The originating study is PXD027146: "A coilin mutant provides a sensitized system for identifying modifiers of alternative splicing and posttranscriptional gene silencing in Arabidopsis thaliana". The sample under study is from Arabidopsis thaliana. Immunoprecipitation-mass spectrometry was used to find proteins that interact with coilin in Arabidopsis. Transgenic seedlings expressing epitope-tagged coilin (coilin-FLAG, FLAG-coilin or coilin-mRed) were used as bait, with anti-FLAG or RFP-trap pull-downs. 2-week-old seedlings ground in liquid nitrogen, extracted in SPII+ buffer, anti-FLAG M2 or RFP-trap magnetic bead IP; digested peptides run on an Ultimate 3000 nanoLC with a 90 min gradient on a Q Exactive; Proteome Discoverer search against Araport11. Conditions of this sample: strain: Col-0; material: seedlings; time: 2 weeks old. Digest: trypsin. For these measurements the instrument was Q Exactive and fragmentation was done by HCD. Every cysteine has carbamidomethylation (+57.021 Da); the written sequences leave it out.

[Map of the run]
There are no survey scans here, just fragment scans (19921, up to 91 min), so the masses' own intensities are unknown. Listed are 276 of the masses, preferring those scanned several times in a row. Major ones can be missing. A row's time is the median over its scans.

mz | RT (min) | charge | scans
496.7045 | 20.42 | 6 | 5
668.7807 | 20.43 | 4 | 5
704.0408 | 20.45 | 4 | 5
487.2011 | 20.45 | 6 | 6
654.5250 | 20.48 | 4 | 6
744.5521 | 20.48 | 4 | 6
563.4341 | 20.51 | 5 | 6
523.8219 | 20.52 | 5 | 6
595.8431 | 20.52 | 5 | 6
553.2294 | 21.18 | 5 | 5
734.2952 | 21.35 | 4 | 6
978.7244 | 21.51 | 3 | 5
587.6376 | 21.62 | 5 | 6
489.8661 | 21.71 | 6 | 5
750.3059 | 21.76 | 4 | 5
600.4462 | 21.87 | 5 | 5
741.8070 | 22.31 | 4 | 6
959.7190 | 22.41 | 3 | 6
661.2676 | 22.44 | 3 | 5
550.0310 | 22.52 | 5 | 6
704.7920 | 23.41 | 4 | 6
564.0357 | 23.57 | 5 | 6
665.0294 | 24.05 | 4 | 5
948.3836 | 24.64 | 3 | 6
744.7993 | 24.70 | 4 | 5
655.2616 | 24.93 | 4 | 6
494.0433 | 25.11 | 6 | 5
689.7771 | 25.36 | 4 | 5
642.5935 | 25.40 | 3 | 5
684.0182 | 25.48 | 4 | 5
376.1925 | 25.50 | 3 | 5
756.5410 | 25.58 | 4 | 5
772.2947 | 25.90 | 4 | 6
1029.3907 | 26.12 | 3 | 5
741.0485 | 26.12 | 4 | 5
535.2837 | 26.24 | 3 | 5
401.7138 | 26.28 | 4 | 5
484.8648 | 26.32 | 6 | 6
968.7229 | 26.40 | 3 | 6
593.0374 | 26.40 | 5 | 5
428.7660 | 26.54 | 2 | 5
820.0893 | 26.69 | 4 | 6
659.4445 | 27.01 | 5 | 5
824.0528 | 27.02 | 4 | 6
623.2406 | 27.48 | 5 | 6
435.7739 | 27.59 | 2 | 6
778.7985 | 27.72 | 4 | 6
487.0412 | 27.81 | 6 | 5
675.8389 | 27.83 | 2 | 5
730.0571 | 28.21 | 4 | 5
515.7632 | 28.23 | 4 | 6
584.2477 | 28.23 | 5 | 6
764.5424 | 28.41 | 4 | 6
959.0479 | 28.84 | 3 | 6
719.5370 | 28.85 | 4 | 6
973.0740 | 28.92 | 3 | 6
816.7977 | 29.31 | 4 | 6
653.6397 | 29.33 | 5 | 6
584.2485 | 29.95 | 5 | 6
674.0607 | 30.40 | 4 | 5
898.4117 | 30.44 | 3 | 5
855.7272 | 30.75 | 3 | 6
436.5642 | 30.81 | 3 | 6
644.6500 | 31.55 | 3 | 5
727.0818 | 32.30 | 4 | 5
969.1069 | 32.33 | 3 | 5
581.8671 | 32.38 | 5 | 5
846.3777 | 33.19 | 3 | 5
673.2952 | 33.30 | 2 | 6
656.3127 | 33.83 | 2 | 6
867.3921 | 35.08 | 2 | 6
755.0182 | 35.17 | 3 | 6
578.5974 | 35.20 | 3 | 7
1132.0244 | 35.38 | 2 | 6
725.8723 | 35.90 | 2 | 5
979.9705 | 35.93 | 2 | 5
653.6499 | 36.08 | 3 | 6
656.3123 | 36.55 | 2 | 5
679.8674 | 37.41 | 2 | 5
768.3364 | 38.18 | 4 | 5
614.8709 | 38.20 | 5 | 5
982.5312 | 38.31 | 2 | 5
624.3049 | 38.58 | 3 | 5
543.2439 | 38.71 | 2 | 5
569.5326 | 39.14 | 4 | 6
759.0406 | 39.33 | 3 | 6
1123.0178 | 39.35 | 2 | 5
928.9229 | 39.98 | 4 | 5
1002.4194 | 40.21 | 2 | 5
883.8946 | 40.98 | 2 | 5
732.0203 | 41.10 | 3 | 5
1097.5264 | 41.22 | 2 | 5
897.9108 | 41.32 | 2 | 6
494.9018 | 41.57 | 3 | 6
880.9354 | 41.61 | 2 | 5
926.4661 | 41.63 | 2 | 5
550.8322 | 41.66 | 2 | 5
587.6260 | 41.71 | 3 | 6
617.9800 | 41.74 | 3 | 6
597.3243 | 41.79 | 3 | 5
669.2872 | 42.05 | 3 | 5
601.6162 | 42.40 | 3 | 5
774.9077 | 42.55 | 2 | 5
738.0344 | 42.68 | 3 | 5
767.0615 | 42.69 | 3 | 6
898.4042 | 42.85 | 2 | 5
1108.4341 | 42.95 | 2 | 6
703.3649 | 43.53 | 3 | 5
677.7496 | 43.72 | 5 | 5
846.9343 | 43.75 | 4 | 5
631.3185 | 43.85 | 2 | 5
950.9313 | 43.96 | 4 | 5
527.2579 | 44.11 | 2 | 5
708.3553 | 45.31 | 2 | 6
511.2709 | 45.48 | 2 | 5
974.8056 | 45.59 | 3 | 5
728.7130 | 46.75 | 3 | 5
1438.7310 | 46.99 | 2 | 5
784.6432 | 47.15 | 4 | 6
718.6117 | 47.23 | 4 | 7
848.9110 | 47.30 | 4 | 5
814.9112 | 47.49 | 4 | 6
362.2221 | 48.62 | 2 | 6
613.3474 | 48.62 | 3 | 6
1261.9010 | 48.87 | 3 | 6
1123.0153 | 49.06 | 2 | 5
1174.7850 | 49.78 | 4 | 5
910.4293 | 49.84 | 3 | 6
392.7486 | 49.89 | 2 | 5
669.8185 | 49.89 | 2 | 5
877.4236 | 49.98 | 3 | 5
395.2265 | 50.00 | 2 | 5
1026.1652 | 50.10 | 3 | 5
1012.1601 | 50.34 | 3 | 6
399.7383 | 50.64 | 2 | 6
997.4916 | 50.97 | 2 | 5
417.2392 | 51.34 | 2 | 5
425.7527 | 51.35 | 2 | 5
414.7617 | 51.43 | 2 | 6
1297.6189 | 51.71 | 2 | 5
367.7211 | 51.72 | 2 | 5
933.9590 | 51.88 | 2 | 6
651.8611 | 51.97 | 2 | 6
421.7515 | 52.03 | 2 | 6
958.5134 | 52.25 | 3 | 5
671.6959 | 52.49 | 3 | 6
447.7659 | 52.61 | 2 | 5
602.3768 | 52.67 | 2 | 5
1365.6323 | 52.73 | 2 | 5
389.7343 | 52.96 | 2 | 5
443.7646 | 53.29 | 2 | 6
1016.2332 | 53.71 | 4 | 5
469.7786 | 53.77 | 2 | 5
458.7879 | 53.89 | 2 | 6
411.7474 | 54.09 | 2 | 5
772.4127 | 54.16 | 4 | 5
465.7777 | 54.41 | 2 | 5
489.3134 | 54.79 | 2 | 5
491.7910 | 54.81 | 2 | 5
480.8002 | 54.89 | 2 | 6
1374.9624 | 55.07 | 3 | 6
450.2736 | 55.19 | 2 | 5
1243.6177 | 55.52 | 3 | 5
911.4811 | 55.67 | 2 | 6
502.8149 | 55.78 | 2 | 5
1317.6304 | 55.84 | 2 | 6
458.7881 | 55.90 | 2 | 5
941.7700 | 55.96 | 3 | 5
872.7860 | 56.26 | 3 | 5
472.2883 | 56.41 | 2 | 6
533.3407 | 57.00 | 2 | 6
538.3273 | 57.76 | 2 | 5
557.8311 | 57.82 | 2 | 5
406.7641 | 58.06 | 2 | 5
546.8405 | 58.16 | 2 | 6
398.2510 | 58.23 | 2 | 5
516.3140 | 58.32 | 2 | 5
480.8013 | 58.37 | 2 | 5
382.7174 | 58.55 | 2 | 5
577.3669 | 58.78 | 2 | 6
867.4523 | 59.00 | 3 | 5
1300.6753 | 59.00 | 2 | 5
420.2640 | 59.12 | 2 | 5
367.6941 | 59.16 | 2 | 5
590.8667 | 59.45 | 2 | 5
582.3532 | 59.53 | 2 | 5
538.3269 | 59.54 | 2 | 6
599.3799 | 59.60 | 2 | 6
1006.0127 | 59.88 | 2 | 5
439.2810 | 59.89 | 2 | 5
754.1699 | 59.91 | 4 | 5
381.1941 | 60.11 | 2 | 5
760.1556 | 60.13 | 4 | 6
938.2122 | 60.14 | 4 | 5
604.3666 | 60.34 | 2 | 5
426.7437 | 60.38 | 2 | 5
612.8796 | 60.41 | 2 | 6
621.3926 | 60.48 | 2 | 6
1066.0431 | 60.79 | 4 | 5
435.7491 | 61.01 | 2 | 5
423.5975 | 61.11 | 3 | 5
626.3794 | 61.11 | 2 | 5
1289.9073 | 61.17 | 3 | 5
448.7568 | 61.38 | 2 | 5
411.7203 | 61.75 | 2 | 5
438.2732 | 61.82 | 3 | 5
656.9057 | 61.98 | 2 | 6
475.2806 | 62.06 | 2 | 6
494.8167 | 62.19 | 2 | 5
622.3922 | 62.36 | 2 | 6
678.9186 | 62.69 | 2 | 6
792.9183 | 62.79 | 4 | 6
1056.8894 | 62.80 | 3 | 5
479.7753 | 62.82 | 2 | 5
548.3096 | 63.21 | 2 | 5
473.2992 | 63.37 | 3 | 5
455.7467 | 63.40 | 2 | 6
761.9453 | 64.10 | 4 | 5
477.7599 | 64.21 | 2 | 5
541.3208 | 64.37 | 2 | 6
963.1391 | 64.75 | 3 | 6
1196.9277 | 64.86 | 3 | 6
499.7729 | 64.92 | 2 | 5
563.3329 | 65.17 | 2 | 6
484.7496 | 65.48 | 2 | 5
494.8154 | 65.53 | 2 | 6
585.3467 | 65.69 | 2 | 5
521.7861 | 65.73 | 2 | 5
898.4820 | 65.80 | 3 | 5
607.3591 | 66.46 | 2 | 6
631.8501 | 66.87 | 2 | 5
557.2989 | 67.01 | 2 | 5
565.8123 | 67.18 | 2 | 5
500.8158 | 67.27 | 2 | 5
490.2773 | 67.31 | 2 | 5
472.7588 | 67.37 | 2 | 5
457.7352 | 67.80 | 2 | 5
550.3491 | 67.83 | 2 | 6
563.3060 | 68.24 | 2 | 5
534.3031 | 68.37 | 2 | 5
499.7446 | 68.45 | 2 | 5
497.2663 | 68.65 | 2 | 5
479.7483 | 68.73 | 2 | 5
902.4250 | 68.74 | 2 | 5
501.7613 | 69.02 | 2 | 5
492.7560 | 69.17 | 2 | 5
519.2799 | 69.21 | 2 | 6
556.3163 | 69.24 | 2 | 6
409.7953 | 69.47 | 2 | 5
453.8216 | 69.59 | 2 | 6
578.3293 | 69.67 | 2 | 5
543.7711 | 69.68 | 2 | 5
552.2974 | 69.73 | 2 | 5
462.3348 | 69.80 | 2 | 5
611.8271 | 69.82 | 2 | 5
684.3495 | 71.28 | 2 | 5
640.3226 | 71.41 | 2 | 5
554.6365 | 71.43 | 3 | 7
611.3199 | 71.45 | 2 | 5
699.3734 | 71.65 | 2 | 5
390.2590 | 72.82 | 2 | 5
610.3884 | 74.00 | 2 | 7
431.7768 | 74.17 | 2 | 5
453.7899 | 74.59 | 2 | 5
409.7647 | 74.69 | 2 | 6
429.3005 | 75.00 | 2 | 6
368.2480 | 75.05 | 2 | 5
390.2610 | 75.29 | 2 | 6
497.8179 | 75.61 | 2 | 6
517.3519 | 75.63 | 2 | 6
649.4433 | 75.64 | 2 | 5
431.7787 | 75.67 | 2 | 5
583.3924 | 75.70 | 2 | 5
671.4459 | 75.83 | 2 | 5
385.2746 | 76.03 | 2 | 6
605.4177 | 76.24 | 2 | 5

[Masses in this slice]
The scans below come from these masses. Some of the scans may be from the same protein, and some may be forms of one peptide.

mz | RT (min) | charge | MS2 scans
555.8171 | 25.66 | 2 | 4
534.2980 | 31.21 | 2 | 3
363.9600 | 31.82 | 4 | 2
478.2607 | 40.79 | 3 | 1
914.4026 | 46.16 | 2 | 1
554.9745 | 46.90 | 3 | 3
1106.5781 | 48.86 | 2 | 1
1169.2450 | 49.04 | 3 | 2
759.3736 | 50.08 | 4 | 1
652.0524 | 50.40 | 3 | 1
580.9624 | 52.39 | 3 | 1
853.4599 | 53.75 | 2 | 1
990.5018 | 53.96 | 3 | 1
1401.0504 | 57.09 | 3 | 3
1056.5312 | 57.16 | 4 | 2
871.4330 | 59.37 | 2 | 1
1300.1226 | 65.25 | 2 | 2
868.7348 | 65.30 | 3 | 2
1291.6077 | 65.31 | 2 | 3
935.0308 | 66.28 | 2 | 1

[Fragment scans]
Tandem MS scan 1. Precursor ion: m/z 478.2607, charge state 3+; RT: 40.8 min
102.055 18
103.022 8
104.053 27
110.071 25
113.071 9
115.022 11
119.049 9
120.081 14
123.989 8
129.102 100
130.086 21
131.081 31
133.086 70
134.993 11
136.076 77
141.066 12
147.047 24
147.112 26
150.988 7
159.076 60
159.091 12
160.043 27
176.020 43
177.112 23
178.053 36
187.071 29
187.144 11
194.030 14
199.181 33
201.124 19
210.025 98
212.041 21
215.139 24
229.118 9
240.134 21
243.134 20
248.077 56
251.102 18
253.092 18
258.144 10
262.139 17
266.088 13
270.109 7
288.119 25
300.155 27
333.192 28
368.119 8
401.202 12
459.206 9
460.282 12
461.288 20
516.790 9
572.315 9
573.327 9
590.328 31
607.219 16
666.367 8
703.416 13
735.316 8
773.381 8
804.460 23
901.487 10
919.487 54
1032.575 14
Ranked matches:
1) TGELIDTIEKWK: 0.99
From: Large ribosomal subunit protein uL24c (RPL24, P92959)
Fragment matches: y1 +K 147.112; y2 +W 333.192; y3 +K 461.288; y4 +E 590.328; y5 +I 703.416; y6 +T 804.460; y7 +D 919.487; y8 +I 1032.575; y8(2+) 516.790; y9(2+) +L 573.327; y11(2+) +GE 666.367; b2 +TG 159.076; b3 +E 288.119; b4 +L 401.202; y1-H2O 129.102; y1-NH3 130.086; y4-H2O 572.315; y7-H2O 901.487; b2-H2O 141.066; b3-H2O 270.109; a2 131.081; GEL internal 300.155; DTIE internal 459.206; immonium E 102.055; immonium W 159.091

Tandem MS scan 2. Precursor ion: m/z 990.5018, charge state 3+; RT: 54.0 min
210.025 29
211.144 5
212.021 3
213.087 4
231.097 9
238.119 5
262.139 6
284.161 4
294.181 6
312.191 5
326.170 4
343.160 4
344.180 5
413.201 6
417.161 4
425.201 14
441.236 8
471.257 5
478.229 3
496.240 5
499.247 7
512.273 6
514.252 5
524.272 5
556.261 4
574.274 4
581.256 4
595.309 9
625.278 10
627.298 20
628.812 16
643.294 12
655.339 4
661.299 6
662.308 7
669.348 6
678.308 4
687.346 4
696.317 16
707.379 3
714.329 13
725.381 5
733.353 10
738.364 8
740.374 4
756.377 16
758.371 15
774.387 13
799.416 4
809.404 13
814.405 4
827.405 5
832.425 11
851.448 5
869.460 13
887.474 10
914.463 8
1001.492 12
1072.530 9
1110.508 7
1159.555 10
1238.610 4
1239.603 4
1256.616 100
Ranked matches:
1) SLTETELLPITEADSIPSASGVYAVYDK: 0.90
From: Bifunctional monothiol glutaredoxin-S16, chloroplastic (GRXS16, Q8H7F6)
Fragment matches: y2 +DK 262.139; y3 +Y 425.201; y4 +V 524.272; y5 +A 595.309; y6 +Y 758.371; y8 +GV 914.463; y9 +S 1001.492; y10 +A 1072.530; y11 +S 1159.555; y12 +P 1256.616; y12(2+) 628.812; b6 661.299; b7 +L 774.387; b8 +L 887.474; y12-H2O 1238.610; b3-H2O 284.161; b4-H2O 413.201; b5-H2O 514.252; b6-H2O 643.294; b7-H2O 756.377; b8-H2O 869.460; LP internal 211.144; TE-H2O internal 213.087; TE internal 231.097; PIT-H2O internal 294.181; PIT internal 312.191; LTE-H2O internal 326.170; PSAS internal 343.160; LTE internal 344.180; TEAD internal 417.161; PITE internal 441.236; PSASGV internal 499.247; PITEA internal 512.273; PITEAD internal 627.298; y12-H2O isotope 1239.603

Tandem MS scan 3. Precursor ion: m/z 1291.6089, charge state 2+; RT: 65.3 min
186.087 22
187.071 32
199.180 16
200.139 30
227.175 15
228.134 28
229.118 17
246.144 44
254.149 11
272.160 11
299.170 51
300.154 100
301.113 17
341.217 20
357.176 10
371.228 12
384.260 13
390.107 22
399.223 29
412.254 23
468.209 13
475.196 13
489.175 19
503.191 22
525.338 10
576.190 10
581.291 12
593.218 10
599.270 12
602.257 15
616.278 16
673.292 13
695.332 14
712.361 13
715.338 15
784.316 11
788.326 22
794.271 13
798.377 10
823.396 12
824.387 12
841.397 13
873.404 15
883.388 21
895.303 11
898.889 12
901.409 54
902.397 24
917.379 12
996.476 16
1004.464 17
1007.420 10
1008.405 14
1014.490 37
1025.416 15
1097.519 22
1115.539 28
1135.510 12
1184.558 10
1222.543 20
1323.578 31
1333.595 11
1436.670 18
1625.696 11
Ranked matches:
1) GELVGGCDILTSMYENGELANILN: 0.90
From: Bifunctional monothiol glutaredoxin-S16, chloroplastic (GRXS16, Q8H7F6)
Fragment matches: y2 +LN 246.144; b2 +GE 187.071; b3 +L 300.154; b4 +V 399.223; b7 +GGC 673.292; b8 +D 788.326; b9 +I 901.409; b10 +L 1014.490; b11 +T 1115.539; b13 +SM 1333.595; b15 +YE 1625.696; y2-H2O 228.134; y2-NH3 229.118; y3-H2O 341.217; b9-H2O 883.388; b10-H2O 996.476; b11-H2O 1097.519; b12-H2O 1184.558; a3 272.160; a4 371.228; LAN internal 299.170; ENG internal 301.113; GGCD internal 390.107; LANI internal 412.254

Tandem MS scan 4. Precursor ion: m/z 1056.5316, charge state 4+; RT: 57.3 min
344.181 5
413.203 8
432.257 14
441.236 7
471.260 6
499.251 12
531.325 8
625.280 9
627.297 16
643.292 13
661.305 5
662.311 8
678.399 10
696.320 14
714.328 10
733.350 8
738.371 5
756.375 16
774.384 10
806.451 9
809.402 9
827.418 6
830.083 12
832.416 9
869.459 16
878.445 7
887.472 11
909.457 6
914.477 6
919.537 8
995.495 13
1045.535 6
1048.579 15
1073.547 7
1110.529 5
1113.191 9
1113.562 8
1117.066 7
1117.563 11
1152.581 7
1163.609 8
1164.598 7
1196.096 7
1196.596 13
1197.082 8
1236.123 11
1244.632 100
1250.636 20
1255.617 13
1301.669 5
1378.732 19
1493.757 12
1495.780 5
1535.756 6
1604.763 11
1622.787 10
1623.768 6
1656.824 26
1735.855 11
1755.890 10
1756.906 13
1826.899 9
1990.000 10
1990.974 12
Compared with scan 2, this peptide measures about 1253.61 Da heavier. Shared peaks include scan 2's b6, b7 and b8.
Ranked matches:
1) SLTETELLPITEADSIPSASGVYAVYDKSDELQFVGISR with a sodium ion in place of a proton (+21.982 Da) (unlocalised): 0.90
From: Bifunctional monothiol glutaredoxin-S16, chloroplastic (GRXS16, Q8H7F6)
Fragment matches: y4 432.257; y5 +V 531.325; y6 +F 678.399; y7 +Q 806.451; y8 +L 919.537; y9 +E 1048.579; y10 +D 1163.609; y11 +S 1250.636; y12 +K 1378.732; y13 +D 1493.757; y14 +Y 1656.824; y15 +V 1755.890; y15(2+) 878.445; y17 +YA 1990.000; y17(2+) 995.495; y19(2+) +GV 1073.547; y20(2+) +S 1117.066; y21(2+) +A 1152.581; y22(2+) +S 1196.096; y23(2+) +P 1244.632; y23(3+) 830.083; b6 661.305; b7 +L 774.384; b8 +L 887.472; b14 1535.756; b15 +S 1622.787; b16 +I 1735.855; b19 +PSA 1990.974; y13-H2O(2+) 738.371; y23-NH3(2+) 1236.123; b4-H2O 413.203; b6-H2O 643.292; b7-H2O 756.375; b8-H2O 869.459; b15-H2O 1604.763; LTE internal 344.181; PSASGV internal 499.251; y20(2+) isotope 1117.563; y22(2+) isotope 1196.596; y15 isotope 1756.906

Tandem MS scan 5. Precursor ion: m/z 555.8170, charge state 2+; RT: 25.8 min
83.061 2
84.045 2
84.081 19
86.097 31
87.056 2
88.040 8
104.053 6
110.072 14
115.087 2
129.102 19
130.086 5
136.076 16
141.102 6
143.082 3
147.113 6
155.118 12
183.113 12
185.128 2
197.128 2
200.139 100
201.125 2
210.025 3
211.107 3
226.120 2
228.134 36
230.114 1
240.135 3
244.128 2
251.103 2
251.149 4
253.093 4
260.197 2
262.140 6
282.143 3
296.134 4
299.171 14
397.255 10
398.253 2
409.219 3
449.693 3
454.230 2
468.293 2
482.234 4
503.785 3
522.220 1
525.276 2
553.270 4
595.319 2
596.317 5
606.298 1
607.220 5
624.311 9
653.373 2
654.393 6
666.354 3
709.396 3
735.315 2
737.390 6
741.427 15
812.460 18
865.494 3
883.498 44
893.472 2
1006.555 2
Ranked matches:
1) NIAASVSAHLK: 0.99
From: Bifunctional monothiol glutaredoxin-S16, chloroplastic (GRXS16, Q8H7F6)
Fragment matches: y1 +K 147.113; y2 +L 260.197; y3 +H 397.255; y4 +A 468.293; y6 +VS 654.393; y7 +S 741.427; y8 +A 812.460; y9 +A 883.498; b2 +NI 228.134; b3 +A 299.171; y1-H2O 129.102; y1-NH3 130.086; y9-H2O 865.494; b2-NH3 211.107; b3-NH3 282.143; a1 87.056; a2 200.139; AA-CO internal 115.087; AA internal 143.082; IA internal 185.128; AAS internal 230.114; HL internal 251.149; SAH internal 296.134; SAHL internal 409.219; immonium K-NH3 84.081; immonium L/I 86.097; immonium H 110.072

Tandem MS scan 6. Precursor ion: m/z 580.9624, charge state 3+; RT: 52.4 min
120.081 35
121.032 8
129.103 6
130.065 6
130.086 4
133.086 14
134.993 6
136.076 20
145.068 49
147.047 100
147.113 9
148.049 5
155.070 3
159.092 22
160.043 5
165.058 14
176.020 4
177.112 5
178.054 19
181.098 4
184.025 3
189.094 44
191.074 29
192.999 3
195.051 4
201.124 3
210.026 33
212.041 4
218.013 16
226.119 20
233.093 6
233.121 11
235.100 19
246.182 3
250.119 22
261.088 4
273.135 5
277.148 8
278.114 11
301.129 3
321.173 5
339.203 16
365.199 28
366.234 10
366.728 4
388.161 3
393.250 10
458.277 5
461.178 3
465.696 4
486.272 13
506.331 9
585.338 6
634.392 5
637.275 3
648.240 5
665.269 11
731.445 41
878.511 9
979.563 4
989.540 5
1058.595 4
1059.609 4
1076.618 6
Ranked matches:
1) NYSNWPTFPQIFVK: 0.99
From: Bifunctional monothiol glutaredoxin-S16, chloroplastic (GRXS16, Q8H7F6)
Fragment matches: y1 +K 147.113; y2 +V 246.182; y3 +F 393.250; y4 +I 506.331; y5 +Q 634.392; y6 +P 731.445; y7 +F 878.511; y8 +T 979.563; y9 +P 1076.618; b2 +NY 278.114; b5 +SNW 665.269; y1-H2O 129.103; y1-NH3 130.086; y9-H2O 1058.595; b2-NH3 261.088; b4-H2O 461.178; b5-NH3 648.240; a2 250.119; a5 637.275; PQI internal 339.203; SNW internal 388.161; FPQI internal 486.272; PQIFV internal 585.338; immonium F 120.081; immonium Y 136.076; immonium W 159.092

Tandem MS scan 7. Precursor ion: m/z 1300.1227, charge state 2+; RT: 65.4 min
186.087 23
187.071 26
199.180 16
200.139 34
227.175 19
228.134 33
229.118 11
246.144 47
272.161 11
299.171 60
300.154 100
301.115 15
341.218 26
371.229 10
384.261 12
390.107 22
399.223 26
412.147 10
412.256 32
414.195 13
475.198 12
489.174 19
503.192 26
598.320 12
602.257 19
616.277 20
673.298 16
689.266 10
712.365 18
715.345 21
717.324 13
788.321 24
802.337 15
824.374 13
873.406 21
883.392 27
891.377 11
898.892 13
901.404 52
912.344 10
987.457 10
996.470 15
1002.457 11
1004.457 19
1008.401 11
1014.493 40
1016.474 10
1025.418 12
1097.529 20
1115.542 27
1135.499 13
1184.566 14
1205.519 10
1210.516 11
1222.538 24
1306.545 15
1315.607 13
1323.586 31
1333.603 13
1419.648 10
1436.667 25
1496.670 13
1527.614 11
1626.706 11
Ranked matches:
1) GELVGGCDILTSM(+15.99)YENGELANILN picked at isotope +1: 0.45
2) GELVGGCDILTSM(+15.99)YEN(+0.98)GELANILN: 0.35
3) GELVGGCDILTSM(+15.99)YENGELAN(+0.98)ILN: 0.05
From: Bifunctional monothiol glutaredoxin-S16, chloroplastic (GRXS16, Q8H7F6)
Fragment matches, taking the likeliest candidate: y2 +LN 246.144; b2 +GE 187.071; b3 +L 300.154; b4 +V 399.223; b7 +GGC 673.298; b8 +D 788.321; b9 +I 901.404; b10 +L 1014.493; b11 +T 1115.542; y2-H2O 228.134; y2-NH3 229.118; y3-H2O 341.218; b9-H2O 883.392; b10-H2O 996.470; b11-H2O 1097.529; b12-H2O 1184.566; a3 272.161; a4 371.229; LAN internal 299.171; ENG internal 301.115; GGCD internal 390.107; LANI internal 412.256; NGEL internal 414.195

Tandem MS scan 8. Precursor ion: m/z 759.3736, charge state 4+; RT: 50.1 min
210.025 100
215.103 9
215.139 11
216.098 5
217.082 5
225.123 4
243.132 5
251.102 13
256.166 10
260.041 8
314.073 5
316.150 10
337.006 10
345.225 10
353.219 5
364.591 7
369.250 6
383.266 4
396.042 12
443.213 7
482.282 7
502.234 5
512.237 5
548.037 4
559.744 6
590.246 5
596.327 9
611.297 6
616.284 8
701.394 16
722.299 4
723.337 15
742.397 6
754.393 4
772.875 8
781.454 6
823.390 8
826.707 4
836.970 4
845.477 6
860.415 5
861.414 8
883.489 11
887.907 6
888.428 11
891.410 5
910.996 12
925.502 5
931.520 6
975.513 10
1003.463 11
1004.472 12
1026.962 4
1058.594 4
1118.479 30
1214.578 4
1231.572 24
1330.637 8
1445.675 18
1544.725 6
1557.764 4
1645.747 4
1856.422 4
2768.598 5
Ranked matches:
1) VVGILESQGVDYETVDVLDDEYNHGLR: 0.99
From: Bifunctional monothiol glutaredoxin-S16, chloroplastic (GRXS16, Q8H7F6)
Fragment matches: y3 +GLR 345.225; y4 +H 482.282; y5 +N 596.327; y7 +EY 888.428; y8 +D 1003.463; y8(2+) 502.234; y9 +D 1118.479; y9(2+) 559.744; y10 +L 1231.572; y10(2+) 616.284; y11 +V 1330.637; y12 +D 1445.675; y12(2+) 723.337; y13 +V 1544.725; y13(2+) 772.875; y14(2+) +T 823.390; y15(2+) +E 887.907; y17(2+) +DY 1026.962; b3 +VVG 256.166; b4 +I 369.250; b9 883.489; TVD internal 316.150; VGIL internal 383.266; DVLD internal 443.213; y8 isotope 1004.472

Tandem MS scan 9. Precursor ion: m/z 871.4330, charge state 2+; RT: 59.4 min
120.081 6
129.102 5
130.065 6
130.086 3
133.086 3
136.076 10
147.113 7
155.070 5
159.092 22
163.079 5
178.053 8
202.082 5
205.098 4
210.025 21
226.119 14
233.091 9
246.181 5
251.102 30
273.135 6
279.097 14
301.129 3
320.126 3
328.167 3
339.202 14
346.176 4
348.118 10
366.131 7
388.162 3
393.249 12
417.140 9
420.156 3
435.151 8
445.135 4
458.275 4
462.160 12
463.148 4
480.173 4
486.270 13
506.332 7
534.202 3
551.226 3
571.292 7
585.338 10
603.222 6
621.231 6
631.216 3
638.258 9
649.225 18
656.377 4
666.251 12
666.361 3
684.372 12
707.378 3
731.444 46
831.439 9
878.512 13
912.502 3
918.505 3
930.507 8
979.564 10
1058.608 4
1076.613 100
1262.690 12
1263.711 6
Against scan 6, this peptide measures about 0.99 Da heavier. The peaks in common include that scan's y1, y2, y3, y4, y6, y7, y8 and y9. Moved by the same mass: that scan's b2 to 279.097, b5 to 666.251.
Ranked matches:
1) N(+0.98)YSNWPTFPQIFVK: 0.98
From: Bifunctional monothiol glutaredoxin-S16, chloroplastic (GRXS16, Q8H7F6)
Fragment matches: y1 +K 147.113; y2 +V 246.181; y3 +F 393.249; y4 +I 506.332; y6 +PQ 731.444; y7 +F 878.512; y8 +T 979.564; y9 +P 1076.613; y10 +W 1262.690; b2 +N(+0.98)Y 279.097; b3 +S 366.131; b4 +N 480.173; b5 +W 666.251; y1-H2O 129.102; y1-NH3 130.086; y9-H2O 1058.608; b3-H2O 348.118; b4-H2O 462.160; b4-NH3 463.148; b5-NH3 649.225; a2 251.102; a5 638.258; SN internal 202.082; PQ internal 226.119; NW-CO internal 273.135; NW internal 301.129; PTF-H2O internal 328.167; PQI internal 339.202; PTF internal 346.176; SNW internal 388.162; FPQI internal 486.270; YSNW internal 551.226; PTFPQ internal 571.292; PQIFV internal 585.338; PTFPQI internal 684.372; immonium F 120.081; immonium Y 136.076; immonium W 159.092

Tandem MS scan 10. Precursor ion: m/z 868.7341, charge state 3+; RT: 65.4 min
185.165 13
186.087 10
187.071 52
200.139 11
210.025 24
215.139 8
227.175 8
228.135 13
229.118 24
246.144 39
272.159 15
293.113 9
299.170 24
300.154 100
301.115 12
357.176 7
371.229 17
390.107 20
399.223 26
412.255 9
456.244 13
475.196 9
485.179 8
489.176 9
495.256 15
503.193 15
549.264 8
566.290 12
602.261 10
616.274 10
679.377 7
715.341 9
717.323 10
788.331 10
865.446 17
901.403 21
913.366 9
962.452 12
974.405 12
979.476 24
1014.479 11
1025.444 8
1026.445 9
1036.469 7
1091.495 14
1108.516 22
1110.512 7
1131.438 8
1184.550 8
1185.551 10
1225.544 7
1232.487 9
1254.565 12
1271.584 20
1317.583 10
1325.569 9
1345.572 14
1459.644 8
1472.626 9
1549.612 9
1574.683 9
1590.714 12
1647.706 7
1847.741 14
Ranked matches: unknown

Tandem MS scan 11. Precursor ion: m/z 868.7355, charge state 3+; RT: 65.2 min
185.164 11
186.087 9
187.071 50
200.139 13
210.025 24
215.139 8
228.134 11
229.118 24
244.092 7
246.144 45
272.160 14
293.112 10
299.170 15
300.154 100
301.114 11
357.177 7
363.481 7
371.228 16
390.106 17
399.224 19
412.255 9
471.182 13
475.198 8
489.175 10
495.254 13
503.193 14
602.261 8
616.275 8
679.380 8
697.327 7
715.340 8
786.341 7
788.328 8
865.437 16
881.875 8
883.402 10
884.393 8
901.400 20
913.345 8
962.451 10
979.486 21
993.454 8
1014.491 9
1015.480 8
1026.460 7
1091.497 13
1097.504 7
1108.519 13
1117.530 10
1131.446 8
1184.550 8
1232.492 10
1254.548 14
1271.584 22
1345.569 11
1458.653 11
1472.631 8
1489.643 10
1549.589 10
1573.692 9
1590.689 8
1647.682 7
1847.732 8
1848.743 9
Against scan 3, the neutral mass is about 21.98 Da heavier. The peaks in common include scan 3's b2, b3, b4, b8, b9, b10 and y2.
Ranked matches:
1) GELVGGCDILTSMYENGELANILN with a sodium ion in place of a proton (+21.982 Da) (unlocalised): 0.90
From: Bifunctional monothiol glutaredoxin-S16, chloroplastic (GRXS16, Q8H7F6)
Fragment matches: y2 +LN 246.144; y8 865.437; y9 +N 979.486; y10 +E 1108.519; y11 +Y 1271.584; y13 +SM 1489.643; y14 +T 1590.689; b2 +GE 187.071; b3 +L 300.154; b4 +V 399.224; b8 788.328; b9 +I 901.400; b10 +L 1014.491; y2-H2O 228.134; y2-NH3 229.118; y9-NH3 962.451; y10-NH3 1091.497; y11-NH3 1254.548; y13-NH3 1472.631; y14-NH3 1573.692; b6-H2O 495.254; b9-H2O 883.402; b12-H2O 1184.550; a3 272.160; a4 371.228; AN internal 186.087; LT internal 215.139; EN internal 244.092; YE internal 293.112; LAN internal 299.170; ENG internal 301.114; GGCD internal 390.106; LANI internal 412.255

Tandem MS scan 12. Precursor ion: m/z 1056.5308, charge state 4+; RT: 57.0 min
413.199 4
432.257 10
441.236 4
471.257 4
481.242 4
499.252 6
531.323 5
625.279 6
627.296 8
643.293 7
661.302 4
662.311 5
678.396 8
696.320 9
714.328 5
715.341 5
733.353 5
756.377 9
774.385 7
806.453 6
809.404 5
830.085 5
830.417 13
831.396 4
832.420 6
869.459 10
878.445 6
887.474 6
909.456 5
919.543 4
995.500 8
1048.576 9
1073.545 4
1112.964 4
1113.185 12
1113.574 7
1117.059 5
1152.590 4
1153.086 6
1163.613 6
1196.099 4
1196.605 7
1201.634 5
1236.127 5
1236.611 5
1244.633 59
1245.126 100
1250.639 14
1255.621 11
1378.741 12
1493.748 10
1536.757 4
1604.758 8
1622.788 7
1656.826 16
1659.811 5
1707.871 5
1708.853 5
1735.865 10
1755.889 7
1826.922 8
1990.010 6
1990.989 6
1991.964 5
Same precursor as scan 4 and at about the same time. Recurring here: that scan's y17, y17(2+), y19(2+), y20(2+), y21(2+), y22(2+), y23(2+) and y23(3+).
Ranked matches:
1) SLTETELLPITEADSIPSASGVYAVYDKSDELQFVGISR and a sodium ion in place of a proton (+21.982 Da), position not fixed by the fragments: 0.90
From: Bifunctional monothiol glutaredoxin-S16, chloroplastic (GRXS16, Q8H7F6)
Fragment matches: y4 432.257; y5 +V 531.323; y6 +F 678.396; y7 +Q 806.453; y8 +L 919.543; y9 +E 1048.576; y10 +D 1163.613; y11 +S 1250.639; y12 +K 1378.741; y13 +D 1493.748; y14 +Y 1656.826; y15 +V 1755.889; y15(2+) 878.445; y16 +A 1826.922; y17 +Y 1990.010; y17(2+) 995.500; y19(2+) +GV 1073.545; y20(2+) +S 1117.059; y21(2+) +A 1152.590; y22(2+) +S 1196.099; y23(2+) +P 1244.633; y23(3+) 830.085; b6 661.302; b7 +L 774.385; b8 +L 887.474; b15 1622.788; b16 +I 1735.865; b19 +PSA 1990.989; y23-NH3(2+) 1236.127; y31-H2O(2+) 1659.811; b4-H2O 413.199; b6-H2O 643.293; b7-H2O 756.377; b8-H2O 869.459; b15-H2O 1604.758; a16 1707.871; PSASGV internal 499.252; y23(3+) isotope 830.417; y21(2+) isotope 1153.086; y22(2+) isotope 1196.605; y23(2+) isotope 1245.126

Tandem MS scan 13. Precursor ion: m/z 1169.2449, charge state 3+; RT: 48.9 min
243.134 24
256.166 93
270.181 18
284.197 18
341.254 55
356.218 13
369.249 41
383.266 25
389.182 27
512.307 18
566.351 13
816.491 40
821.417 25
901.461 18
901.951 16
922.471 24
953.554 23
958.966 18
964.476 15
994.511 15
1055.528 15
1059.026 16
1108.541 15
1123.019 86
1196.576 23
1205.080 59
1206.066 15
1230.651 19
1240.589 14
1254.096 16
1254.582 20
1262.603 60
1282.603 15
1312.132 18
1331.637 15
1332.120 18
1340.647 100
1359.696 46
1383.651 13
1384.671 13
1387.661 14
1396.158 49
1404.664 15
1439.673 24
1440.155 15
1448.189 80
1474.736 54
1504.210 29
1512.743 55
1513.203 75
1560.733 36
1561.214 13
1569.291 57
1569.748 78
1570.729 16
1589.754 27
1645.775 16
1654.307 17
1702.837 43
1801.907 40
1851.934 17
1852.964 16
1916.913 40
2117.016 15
Compared with scan 8, the neutral mass is about 471.25 Da heavier. Recurring here: that scan's b3 and b4. Shifted by that mass: that scan's y3 to 816.491 (y7 here), y7 to 1359.696 (y11 here), y8 to 1474.736 (y12 here), y9 to 1589.754 (y13 here), y10 to 1702.837 (y14 here).
Ranked matches:
1) VVGILESQGVDYETVDVLDDEYNHGLRETLK: 0.99
From: Bifunctional monothiol glutaredoxin-S16, chloroplastic (GRXS16, Q8H7F6)
Fragment matches: y7 816.491; y8 +H 953.554; y10 +YN 1230.651; y11 +E 1359.696; y12 +D 1474.736; y13 +D 1589.754; y14 +L 1702.837; y15 +V 1801.907; y15(2+) 901.461; y16 +D 1916.913; y16(2+) 958.966; y18 +TV 2117.016; y18(2+) 1059.026; y20(2+) +YE 1205.080; y21(2+) +D 1262.603; y22(2+) +V 1312.132; y23(2+) +G 1340.647; y24(2+) +Q 1404.664; y25(2+) +S 1448.189; y29(2+) 1654.307; b3 +VVG 256.166; b4 +I 369.249; y20-NH3(2+) 1196.576; y21-NH3(2+) 1254.096; y23-H2O(2+) 1331.637; y23-NH3(2+) 1332.120; y24-NH3(2+) 1396.158; y25-NH3(2+) 1439.673; y26-NH3(2+) 1504.210; y27-NH3(2+) 1560.733; y29-NH3(2+) 1645.775; a4 341.254; LE internal 243.134; VGI internal 270.181; GIL internal 284.197; ILE internal 356.218; VGIL internal 383.266

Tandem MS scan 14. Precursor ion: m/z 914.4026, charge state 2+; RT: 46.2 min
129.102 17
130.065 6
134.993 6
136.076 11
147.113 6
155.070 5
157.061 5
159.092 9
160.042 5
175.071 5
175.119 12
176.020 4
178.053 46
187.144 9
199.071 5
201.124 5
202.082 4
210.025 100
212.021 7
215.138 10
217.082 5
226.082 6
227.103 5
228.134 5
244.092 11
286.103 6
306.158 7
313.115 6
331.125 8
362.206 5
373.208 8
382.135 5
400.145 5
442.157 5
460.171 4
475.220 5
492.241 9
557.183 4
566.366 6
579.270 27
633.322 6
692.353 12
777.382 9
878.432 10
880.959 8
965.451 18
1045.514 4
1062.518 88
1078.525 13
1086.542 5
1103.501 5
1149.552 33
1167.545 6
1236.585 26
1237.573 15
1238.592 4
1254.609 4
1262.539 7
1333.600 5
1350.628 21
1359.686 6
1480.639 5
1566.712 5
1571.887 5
Ranked matches:
1) SSSSENSSPSWISWMR: 0.99
From: hypothetical protein (At3g04470, A0A384KM82)
Fragment matches: y1 +R 175.119; y2 +M 306.158; y3 +W 492.241; y4 +S 579.270; y5 +I 692.353; y6 +W 878.432; y8 +PS 1062.518; y9 +S 1149.552; y10 +S 1236.585; y11 +N 1350.628; y13 +SE 1566.712; b2 +SS 175.071; y11-NH3 1333.600; b2-H2O 157.061; b3-H2O 244.092; b4-H2O 331.125; b5-H2O 460.171; SE-H2O internal 199.071; IS internal 201.124; NS internal 202.082; SE internal 217.082; immonium W 159.092

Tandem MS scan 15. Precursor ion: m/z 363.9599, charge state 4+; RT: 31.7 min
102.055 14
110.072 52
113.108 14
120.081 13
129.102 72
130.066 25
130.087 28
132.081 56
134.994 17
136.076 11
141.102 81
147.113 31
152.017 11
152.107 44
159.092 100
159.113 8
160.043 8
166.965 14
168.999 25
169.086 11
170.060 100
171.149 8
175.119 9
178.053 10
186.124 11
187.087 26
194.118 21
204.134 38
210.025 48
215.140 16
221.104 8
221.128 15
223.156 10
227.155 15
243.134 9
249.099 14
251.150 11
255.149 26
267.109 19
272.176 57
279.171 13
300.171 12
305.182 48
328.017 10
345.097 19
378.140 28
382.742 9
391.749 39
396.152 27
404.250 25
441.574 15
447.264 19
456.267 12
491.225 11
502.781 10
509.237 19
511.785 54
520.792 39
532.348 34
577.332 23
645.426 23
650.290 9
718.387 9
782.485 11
Ranked matches:
1) LWIEEHIKVTGK: 0.99
From: Bifunctional monothiol glutaredoxin-S16, chloroplastic (GRXS16, Q8H7F6)
Fragment matches: y1 +K 147.113; y2 +G 204.134; y3 +T 305.182; y4 +V 404.250; y5 +K 532.348; y6 +I 645.426; y7 +H 782.485; y7(2+) 391.749; y8(2+) +E 456.267; y9(2+) +E 520.792; y10(2+) +I 577.332; b2 +LW 300.171; y1-H2O 129.102; y1-NH3 130.087; y2-H2O 186.124; y4-NH3(2+) 194.118; y7-H2O(2+) 382.742; y8-H2O(2+) 447.264; y9-H2O(2+) 511.785; a2 272.176; IE-CO internal 215.140; HI-CO internal 223.156; IE internal 243.134; EH-H2O internal 249.099; HI internal 251.150; EH internal 267.109; EEH-H2O internal 378.140; EEH internal 396.152; IEEH internal 509.237; immonium E 102.055; immonium H 110.072; immonium W 159.092

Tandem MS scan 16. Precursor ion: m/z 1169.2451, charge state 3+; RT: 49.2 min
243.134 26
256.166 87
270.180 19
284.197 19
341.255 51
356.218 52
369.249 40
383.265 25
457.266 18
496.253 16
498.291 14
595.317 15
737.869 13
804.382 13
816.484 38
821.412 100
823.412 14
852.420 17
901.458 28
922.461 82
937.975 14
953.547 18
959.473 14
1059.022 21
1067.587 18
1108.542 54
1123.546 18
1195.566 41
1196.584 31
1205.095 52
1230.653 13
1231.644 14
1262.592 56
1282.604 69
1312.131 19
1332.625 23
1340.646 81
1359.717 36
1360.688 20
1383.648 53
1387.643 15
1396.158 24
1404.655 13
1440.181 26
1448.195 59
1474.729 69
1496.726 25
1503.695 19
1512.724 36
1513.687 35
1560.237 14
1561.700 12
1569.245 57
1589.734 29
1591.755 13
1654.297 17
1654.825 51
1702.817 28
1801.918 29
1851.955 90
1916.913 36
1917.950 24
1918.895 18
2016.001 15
The same precursor as scan 13 and at about the same time. Shared peaks include that scan's y18(2+), y20(2+), y21(2+), y22(2+), y23(2+), y24(2+), y25(2+) and y29(2+).
Ranked matches:
1) VVGILESQGVDYETVDVLDDEYNHGLRETLK: 0.99
From: Bifunctional monothiol glutaredoxin-S16, chloroplastic (GRXS16, Q8H7F6)
Fragment matches: y7 816.484; y8 +H 953.547; y9 +N 1067.587; y10 +Y 1230.653; y11 +E 1359.717; y12 +D 1474.729; y12(2+) 737.869; y13 +D 1589.734; y14 +L 1702.817; y15 +V 1801.918; y15(2+) 901.458; y16 +D 1916.913; y17 +V 2016.001; y18(2+) +T 1059.022; y19(2+) +E 1123.546; y20(2+) +Y 1205.095; y21(2+) +D 1262.592; y22(2+) +V 1312.131; y23(2+) +G 1340.646; y24(2+) +Q 1404.655; y25(2+) +S 1448.195; y26(2+) +E 1512.724; y27(2+) +L 1569.245; y29(2+) +GI 1654.297; b3 +VVG 256.166; b4 +I 369.249; y20-NH3(2+) 1196.584; y24-NH3(2+) 1396.158; y26-H2O(2+) 1503.695; y27-H2O(2+) 1560.237; a4 341.255; LE internal 243.134; VGI internal 270.180; GIL internal 284.197; ILE internal 356.218; VGIL internal 383.265

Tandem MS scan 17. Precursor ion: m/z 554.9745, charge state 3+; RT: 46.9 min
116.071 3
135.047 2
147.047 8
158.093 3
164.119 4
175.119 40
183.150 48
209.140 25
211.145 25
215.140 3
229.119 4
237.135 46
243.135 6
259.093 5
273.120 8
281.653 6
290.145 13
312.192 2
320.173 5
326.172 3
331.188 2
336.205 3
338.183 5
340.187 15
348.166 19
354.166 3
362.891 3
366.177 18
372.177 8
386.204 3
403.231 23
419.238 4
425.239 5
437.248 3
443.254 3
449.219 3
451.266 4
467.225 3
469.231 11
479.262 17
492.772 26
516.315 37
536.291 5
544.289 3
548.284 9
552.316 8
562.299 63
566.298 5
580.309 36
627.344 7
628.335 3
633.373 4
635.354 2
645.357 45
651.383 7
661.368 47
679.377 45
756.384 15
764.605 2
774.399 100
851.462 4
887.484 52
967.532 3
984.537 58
Ranked matches:
1) HVELTVPLEELIDR: 0.99
From: Bifunctional monothiol glutaredoxin-S16, chloroplastic (GRXS16, Q8H7F6)
Fragment matches: y1 +R 175.119; y2 +D 290.145; y3 +I 403.231; y4 +L 516.315; y5 +E 645.357; y6 +E 774.399; y7 +L 887.484; y8 +P 984.537; y8(2+) 492.772; b2 +HV 237.135; b3 +E 366.177; b4 +L 479.262; b5 +T 580.309; b6 +V 679.377; y1-NH3 158.093; y2-NH3 273.120; y3-NH3 386.204; y5-H2O 627.344; y5-NH3 628.335; y6-H2O 756.384; b3-H2O 348.166; b5-H2O 562.299; b5-H2O(2+) 281.653; b6-H2O 661.368; b6-H2O(2+) 331.188; a2 209.140; a3 338.183; a4 451.266; a5 552.316; a6 651.383; PL-CO internal 183.150; PL internal 211.145; LT internal 215.140; VE internal 229.119; EL internal 243.135; EE internal 259.093; PLE internal 340.187; LEE-H2O internal 354.166; LEE internal 372.177; PLEE internal 469.231

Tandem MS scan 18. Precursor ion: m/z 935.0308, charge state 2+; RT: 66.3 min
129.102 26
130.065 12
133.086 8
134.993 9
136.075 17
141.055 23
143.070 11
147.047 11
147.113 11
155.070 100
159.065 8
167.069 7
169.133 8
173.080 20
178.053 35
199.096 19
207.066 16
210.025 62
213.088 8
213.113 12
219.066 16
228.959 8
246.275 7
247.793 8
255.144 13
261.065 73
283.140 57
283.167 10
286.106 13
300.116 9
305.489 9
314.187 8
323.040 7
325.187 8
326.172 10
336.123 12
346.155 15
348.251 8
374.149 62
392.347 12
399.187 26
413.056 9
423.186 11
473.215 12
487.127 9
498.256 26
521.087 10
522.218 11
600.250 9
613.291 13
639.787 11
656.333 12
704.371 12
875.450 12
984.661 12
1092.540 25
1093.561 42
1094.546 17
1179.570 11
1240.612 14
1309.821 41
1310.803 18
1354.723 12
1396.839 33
Ranked matches:
1) (+43.01)-GCIVSPDLSVLNLVIVK: 0.40
From: Small ribosomal subunit protein eS6z (RPS6A, O48549) (or a close relative), if the peptide is right
Fragment matches: y1 +K 147.113; y13 1396.839; b2 +(+43.01)-GC 261.065; b3 +I 374.149; b4 +V 473.215; y1-H2O 129.102; a3 346.155; SPD internal 300.116; PDL internal 326.172; VSPD internal 399.187

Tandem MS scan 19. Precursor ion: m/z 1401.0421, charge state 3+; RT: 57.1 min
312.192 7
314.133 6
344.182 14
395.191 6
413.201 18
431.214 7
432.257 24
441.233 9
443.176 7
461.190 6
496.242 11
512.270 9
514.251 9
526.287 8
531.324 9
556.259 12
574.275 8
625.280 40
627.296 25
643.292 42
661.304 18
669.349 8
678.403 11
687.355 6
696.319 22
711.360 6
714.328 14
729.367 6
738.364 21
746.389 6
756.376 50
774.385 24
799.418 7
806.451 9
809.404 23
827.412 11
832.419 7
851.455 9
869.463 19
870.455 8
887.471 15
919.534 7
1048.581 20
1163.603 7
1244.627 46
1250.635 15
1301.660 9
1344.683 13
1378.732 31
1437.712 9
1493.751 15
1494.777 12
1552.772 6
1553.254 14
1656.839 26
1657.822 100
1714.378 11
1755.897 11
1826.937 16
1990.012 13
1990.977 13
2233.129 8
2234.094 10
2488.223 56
Against scan 12, the neutral mass is about 21.99 Da lighter. Recurring here: scan 12's y11, y12, y13, y14, y15, y16, y17 and y23(2+).
Ranked matches:
1) SLTETELLPITEADSIPSASGVYAVYDKSDELQFVGISR: 0.99
From: Bifunctional monothiol glutaredoxin-S16, chloroplastic (GRXS16, Q8H7F6)
Fragment matches: y4 432.257; y5 +V 531.324; y6 +F 678.403; y7 +Q 806.451; y8 +L 919.534; y9 +E 1048.581; y10 +D 1163.603; y11 +S 1250.635; y12 +K 1378.732; y13 +D 1493.751; y14 +Y 1656.839; y15 +V 1755.897; y16 +A 1826.937; y17 +Y 1990.012; y20 +SGV 2233.129; y23 +PSA 2488.223; y23(2+) 1244.627; y25(2+) +SI 1344.683; y27(2+) +AD 1437.712; y29(2+) +TE 1552.772; y31(2+) +PI 1657.822; y32(2+) +L 1714.378; b4 431.214; b6 +TE 661.304; b7 +L 774.385; b8 +L 887.471; b4-H2O 413.201; b5-H2O 514.251; b6-H2O 643.292; b7-H2O 756.376; b8-H2O 869.463; a7 746.389; PIT internal 312.192; LTE internal 344.182; PITE internal 441.233; TETE internal 461.190; PITEA internal 512.270; PITEAD internal 627.296

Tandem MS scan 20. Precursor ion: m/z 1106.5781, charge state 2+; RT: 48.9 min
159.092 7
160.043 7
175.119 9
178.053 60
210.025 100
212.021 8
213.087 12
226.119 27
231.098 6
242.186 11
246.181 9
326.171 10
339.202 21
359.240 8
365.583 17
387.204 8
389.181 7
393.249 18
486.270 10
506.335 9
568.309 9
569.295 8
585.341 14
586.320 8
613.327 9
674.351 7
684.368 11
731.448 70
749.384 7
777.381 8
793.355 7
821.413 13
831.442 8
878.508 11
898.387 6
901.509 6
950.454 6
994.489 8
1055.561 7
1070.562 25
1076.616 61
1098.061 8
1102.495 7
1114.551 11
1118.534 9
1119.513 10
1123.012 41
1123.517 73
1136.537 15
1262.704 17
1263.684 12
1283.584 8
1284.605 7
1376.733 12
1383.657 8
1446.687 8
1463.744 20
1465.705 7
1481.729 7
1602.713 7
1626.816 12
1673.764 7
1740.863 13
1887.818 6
Relative to scan 6, the neutral mass is about 471.28 Da heavier. Shared peaks include that scan's y2, y3, y4, y6, y7 and y9. Shifted by that mass: that scan's b2 to 749.384 (b6 here), b5 to 1136.537 (b9 here).
Ranked matches:
1) ETLKNYSNWPTFPQIFVK: 0.99
From: Bifunctional monothiol glutaredoxin-S16, chloroplastic (GRXS16, Q8H7F6)
Fragment matches: y2 +VK 246.181; y3 +F 393.249; y4 +I 506.335; y6 +PQ 731.448; y7 +F 878.508; y9 +PT 1076.616; y10 +W 1262.704; y11 +N 1376.733; y12 +S 1463.744; y13 +Y 1626.816; y14 +N 1740.863; b2 +ET 231.098; b5 +LKN 586.320; b6 +Y 749.384; b8 +SN 950.454; b9 +W 1136.537; b12 +PTF 1481.729; b2-H2O 213.087; b3-H2O 326.171; b5-H2O 568.309; b5-NH3 569.295; b9-H2O 1118.534; b9-NH3 1119.513; parent-NH3(2+) 1098.061; PQI internal 339.202; FPQI internal 486.270; PQIFV internal 585.341; PTFPQI internal 684.368; immonium W 159.092

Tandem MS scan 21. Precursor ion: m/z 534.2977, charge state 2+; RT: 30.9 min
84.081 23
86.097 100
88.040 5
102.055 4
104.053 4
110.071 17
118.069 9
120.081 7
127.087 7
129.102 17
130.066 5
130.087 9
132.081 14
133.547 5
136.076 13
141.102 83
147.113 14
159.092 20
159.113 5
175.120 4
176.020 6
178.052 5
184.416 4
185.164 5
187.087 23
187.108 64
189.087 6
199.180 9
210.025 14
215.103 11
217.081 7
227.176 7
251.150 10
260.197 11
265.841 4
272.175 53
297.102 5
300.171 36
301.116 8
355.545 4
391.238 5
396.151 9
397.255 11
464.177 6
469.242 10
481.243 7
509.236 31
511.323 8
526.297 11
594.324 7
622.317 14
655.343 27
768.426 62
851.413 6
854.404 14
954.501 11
Compared with scan 15, this peptide measures about 385.23 Da lighter. The peaks in common include that scan's b2 and y1. Shifted by that mass: scan 15's y6 to 260.197 (y2 here), y7 to 397.255 (y3 here).
Ranked matches:
1) LWIEEHIK: 0.99
From: Bifunctional monothiol glutaredoxin-S16, chloroplastic (GRXS16, Q8H7F6)
Fragment matches: y1 +K 147.113; y2 +I 260.197; y3 +H 397.255; y4 +E 526.297; y5 +E 655.343; y6 +I 768.426; y7 +W 954.501; b2 +LW 300.171; y1-H2O 129.102; y1-NH3 130.087; y7-NH3(2+) 469.242; a2 272.175; HI internal 251.150; EEH internal 396.151; IEEH internal 509.236; immonium K-NH3 84.081; immonium L/I 86.097; immonium E 102.055; immonium H 110.071; immonium W 159.092

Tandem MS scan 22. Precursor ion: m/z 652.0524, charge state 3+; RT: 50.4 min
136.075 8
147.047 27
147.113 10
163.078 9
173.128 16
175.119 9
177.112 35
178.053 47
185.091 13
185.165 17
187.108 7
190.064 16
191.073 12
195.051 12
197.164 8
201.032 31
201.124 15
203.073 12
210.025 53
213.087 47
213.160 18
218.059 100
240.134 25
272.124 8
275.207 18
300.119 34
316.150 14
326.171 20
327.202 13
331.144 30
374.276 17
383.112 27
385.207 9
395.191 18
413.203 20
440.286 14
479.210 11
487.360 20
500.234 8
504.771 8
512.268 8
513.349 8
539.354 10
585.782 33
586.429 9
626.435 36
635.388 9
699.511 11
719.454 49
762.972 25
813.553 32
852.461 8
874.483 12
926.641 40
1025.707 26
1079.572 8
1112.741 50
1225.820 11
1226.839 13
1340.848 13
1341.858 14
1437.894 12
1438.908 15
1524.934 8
Ranked matches:
1) GCIVSPDLSVLNLVIVKK: 0.99
From: Small ribosomal subunit protein eS6z (RPS6A, O48549) (or a close relative)
Fragment matches: y1 +K 147.113; y2 +K 275.207; y3 +V 374.276; y4 +I 487.360; y5 +V 586.429; y6 +L 699.511; y7 +N 813.553; y8 +L 926.641; y9 +V 1025.707; y10 +S 1112.741; y11 +L 1225.820; y12 +D 1340.848; y13 +P 1437.894; y13(2+) 719.454; y14 +S 1524.934; y14(2+) 762.972; b2 +GC 218.059; b3 +I 331.144; a2 190.064; SPD internal 300.119; DLS internal 316.150; PDL internal 326.171; VLN internal 327.202; SPDL internal 413.203; VLNL internal 440.286; PDLSV internal 512.268; y12 isotope 1341.858; y13 isotope 1438.908

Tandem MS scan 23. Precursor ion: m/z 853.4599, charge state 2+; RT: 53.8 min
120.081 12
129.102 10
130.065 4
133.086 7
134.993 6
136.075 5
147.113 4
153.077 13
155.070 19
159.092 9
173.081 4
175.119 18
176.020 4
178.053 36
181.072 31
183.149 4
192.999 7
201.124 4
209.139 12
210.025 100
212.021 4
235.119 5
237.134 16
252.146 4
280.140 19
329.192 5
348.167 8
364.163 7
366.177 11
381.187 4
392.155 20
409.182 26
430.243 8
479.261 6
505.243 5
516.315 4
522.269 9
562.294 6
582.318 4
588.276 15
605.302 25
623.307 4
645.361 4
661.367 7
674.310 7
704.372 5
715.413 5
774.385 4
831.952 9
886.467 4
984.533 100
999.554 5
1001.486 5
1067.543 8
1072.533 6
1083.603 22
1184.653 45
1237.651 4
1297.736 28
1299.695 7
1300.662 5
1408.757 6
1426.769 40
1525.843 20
Compared with scan 17, the neutral mass is about 43.00 Da heavier. Shared peaks include scan 17's y1, y4, y5 and y8. Moved by the same mass: that scan's b2 to 280.140, b3 to 409.182, b4 to 522.269, b5 to 623.307.
Ranked matches:
1) (+43.01)-HVELTVPLEELIDR: 0.85
From: Bifunctional monothiol glutaredoxin-S16, chloroplastic (GRXS16, Q8H7F6)
Fragment matches: y1 +R 175.119; y4 +LID 516.315; y5 +E 645.361; y8 +PLE 984.533; y9 +V 1083.603; y10 +T 1184.653; y11 +L 1297.736; y12 +E 1426.769; y13 +V 1525.843; b1 +(+43.01)-H 181.072; b2 +V 280.140; b3 +E 409.182; b4 +L 522.269; b5 +T 623.307; y12-H2O 1408.757; b5-H2O 605.302; b6-H2O 704.372; a1 153.077; a2 252.146; a3 381.187; TV internal 201.124

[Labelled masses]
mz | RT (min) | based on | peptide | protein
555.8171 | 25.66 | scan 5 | NIAASVSAHLK | GRXS16
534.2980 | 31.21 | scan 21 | LWIEEHIK | GRXS16
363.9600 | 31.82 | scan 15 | LWIEEHIKVTGK | GRXS16
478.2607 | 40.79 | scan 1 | TGELIDTIEKWK | RPL24
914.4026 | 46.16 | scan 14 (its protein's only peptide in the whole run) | SSSSENSSPSWISWMR | hypothetical protein (A0A384KM82) (rests on one peptide)
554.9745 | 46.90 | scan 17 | HVELTVPLEELIDR | GRXS16
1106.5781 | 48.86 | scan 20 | ETLKNYSNWPTFPQIFVK | GRXS16
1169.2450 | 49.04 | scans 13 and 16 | VVGILESQGVDYETVDVLDDEYNHGLRETLK | GRXS16
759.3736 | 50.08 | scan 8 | VVGILESQGVDYETVDVLDDEYNHGLR | GRXS16
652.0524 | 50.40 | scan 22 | GCIVSPDLSVLNLVIVKK | RPS6A (or a close relative)
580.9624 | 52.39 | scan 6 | NYSNWPTFPQIFVK | GRXS16
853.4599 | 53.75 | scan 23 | (+43.01)-HVELTVPLEELIDR | GRXS16
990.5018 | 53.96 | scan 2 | SLTETELLPITEADSIPSASGVYAVYDK | GRXS16
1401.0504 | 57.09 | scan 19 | SLTETELLPITEADSIPSASGVYAVYDKSDELQFVGISR | GRXS16
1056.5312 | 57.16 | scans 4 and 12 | SLTETELLPITEADSIPSASGVYAVYDKSDELQFVGISR with a sodium ion in place of a proton (+21.982 Da); the site is not settled | GRXS16
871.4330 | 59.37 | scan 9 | N(+0.98)YSNWPTFPQIFVK | GRXS16
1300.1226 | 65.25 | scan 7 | GELVGGCDILTSM(+15.99)YENGELANILN picked at isotope +1 (uncertain) | GRXS16
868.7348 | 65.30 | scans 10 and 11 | GELVGGCDILTSMYENGELANILN with a sodium ion in place of a proton (+21.982 Da) (unlocalised) | GRXS16
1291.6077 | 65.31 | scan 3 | GELVGGCDILTSMYENGELANILN | GRXS16
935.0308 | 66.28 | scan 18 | (+43.01)-GCIVSPDLSVLNLVIVK (only a guess) | RPS6A (or a close relative), if the peptide is right

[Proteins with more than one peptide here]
- Scans 2, 3, 4, 5, 6, 7, 8, 9, 11, 12, 13, 15, 16, 17, 19, 20, 21 and 23: 11 peptides of Bifunctional monothiol glutaredoxin-S16, chloroplastic (GRXS16, Q8H7F6). These scans cover residues 68-117, 145-156, 186-199 and 225-293 of its 293 residues.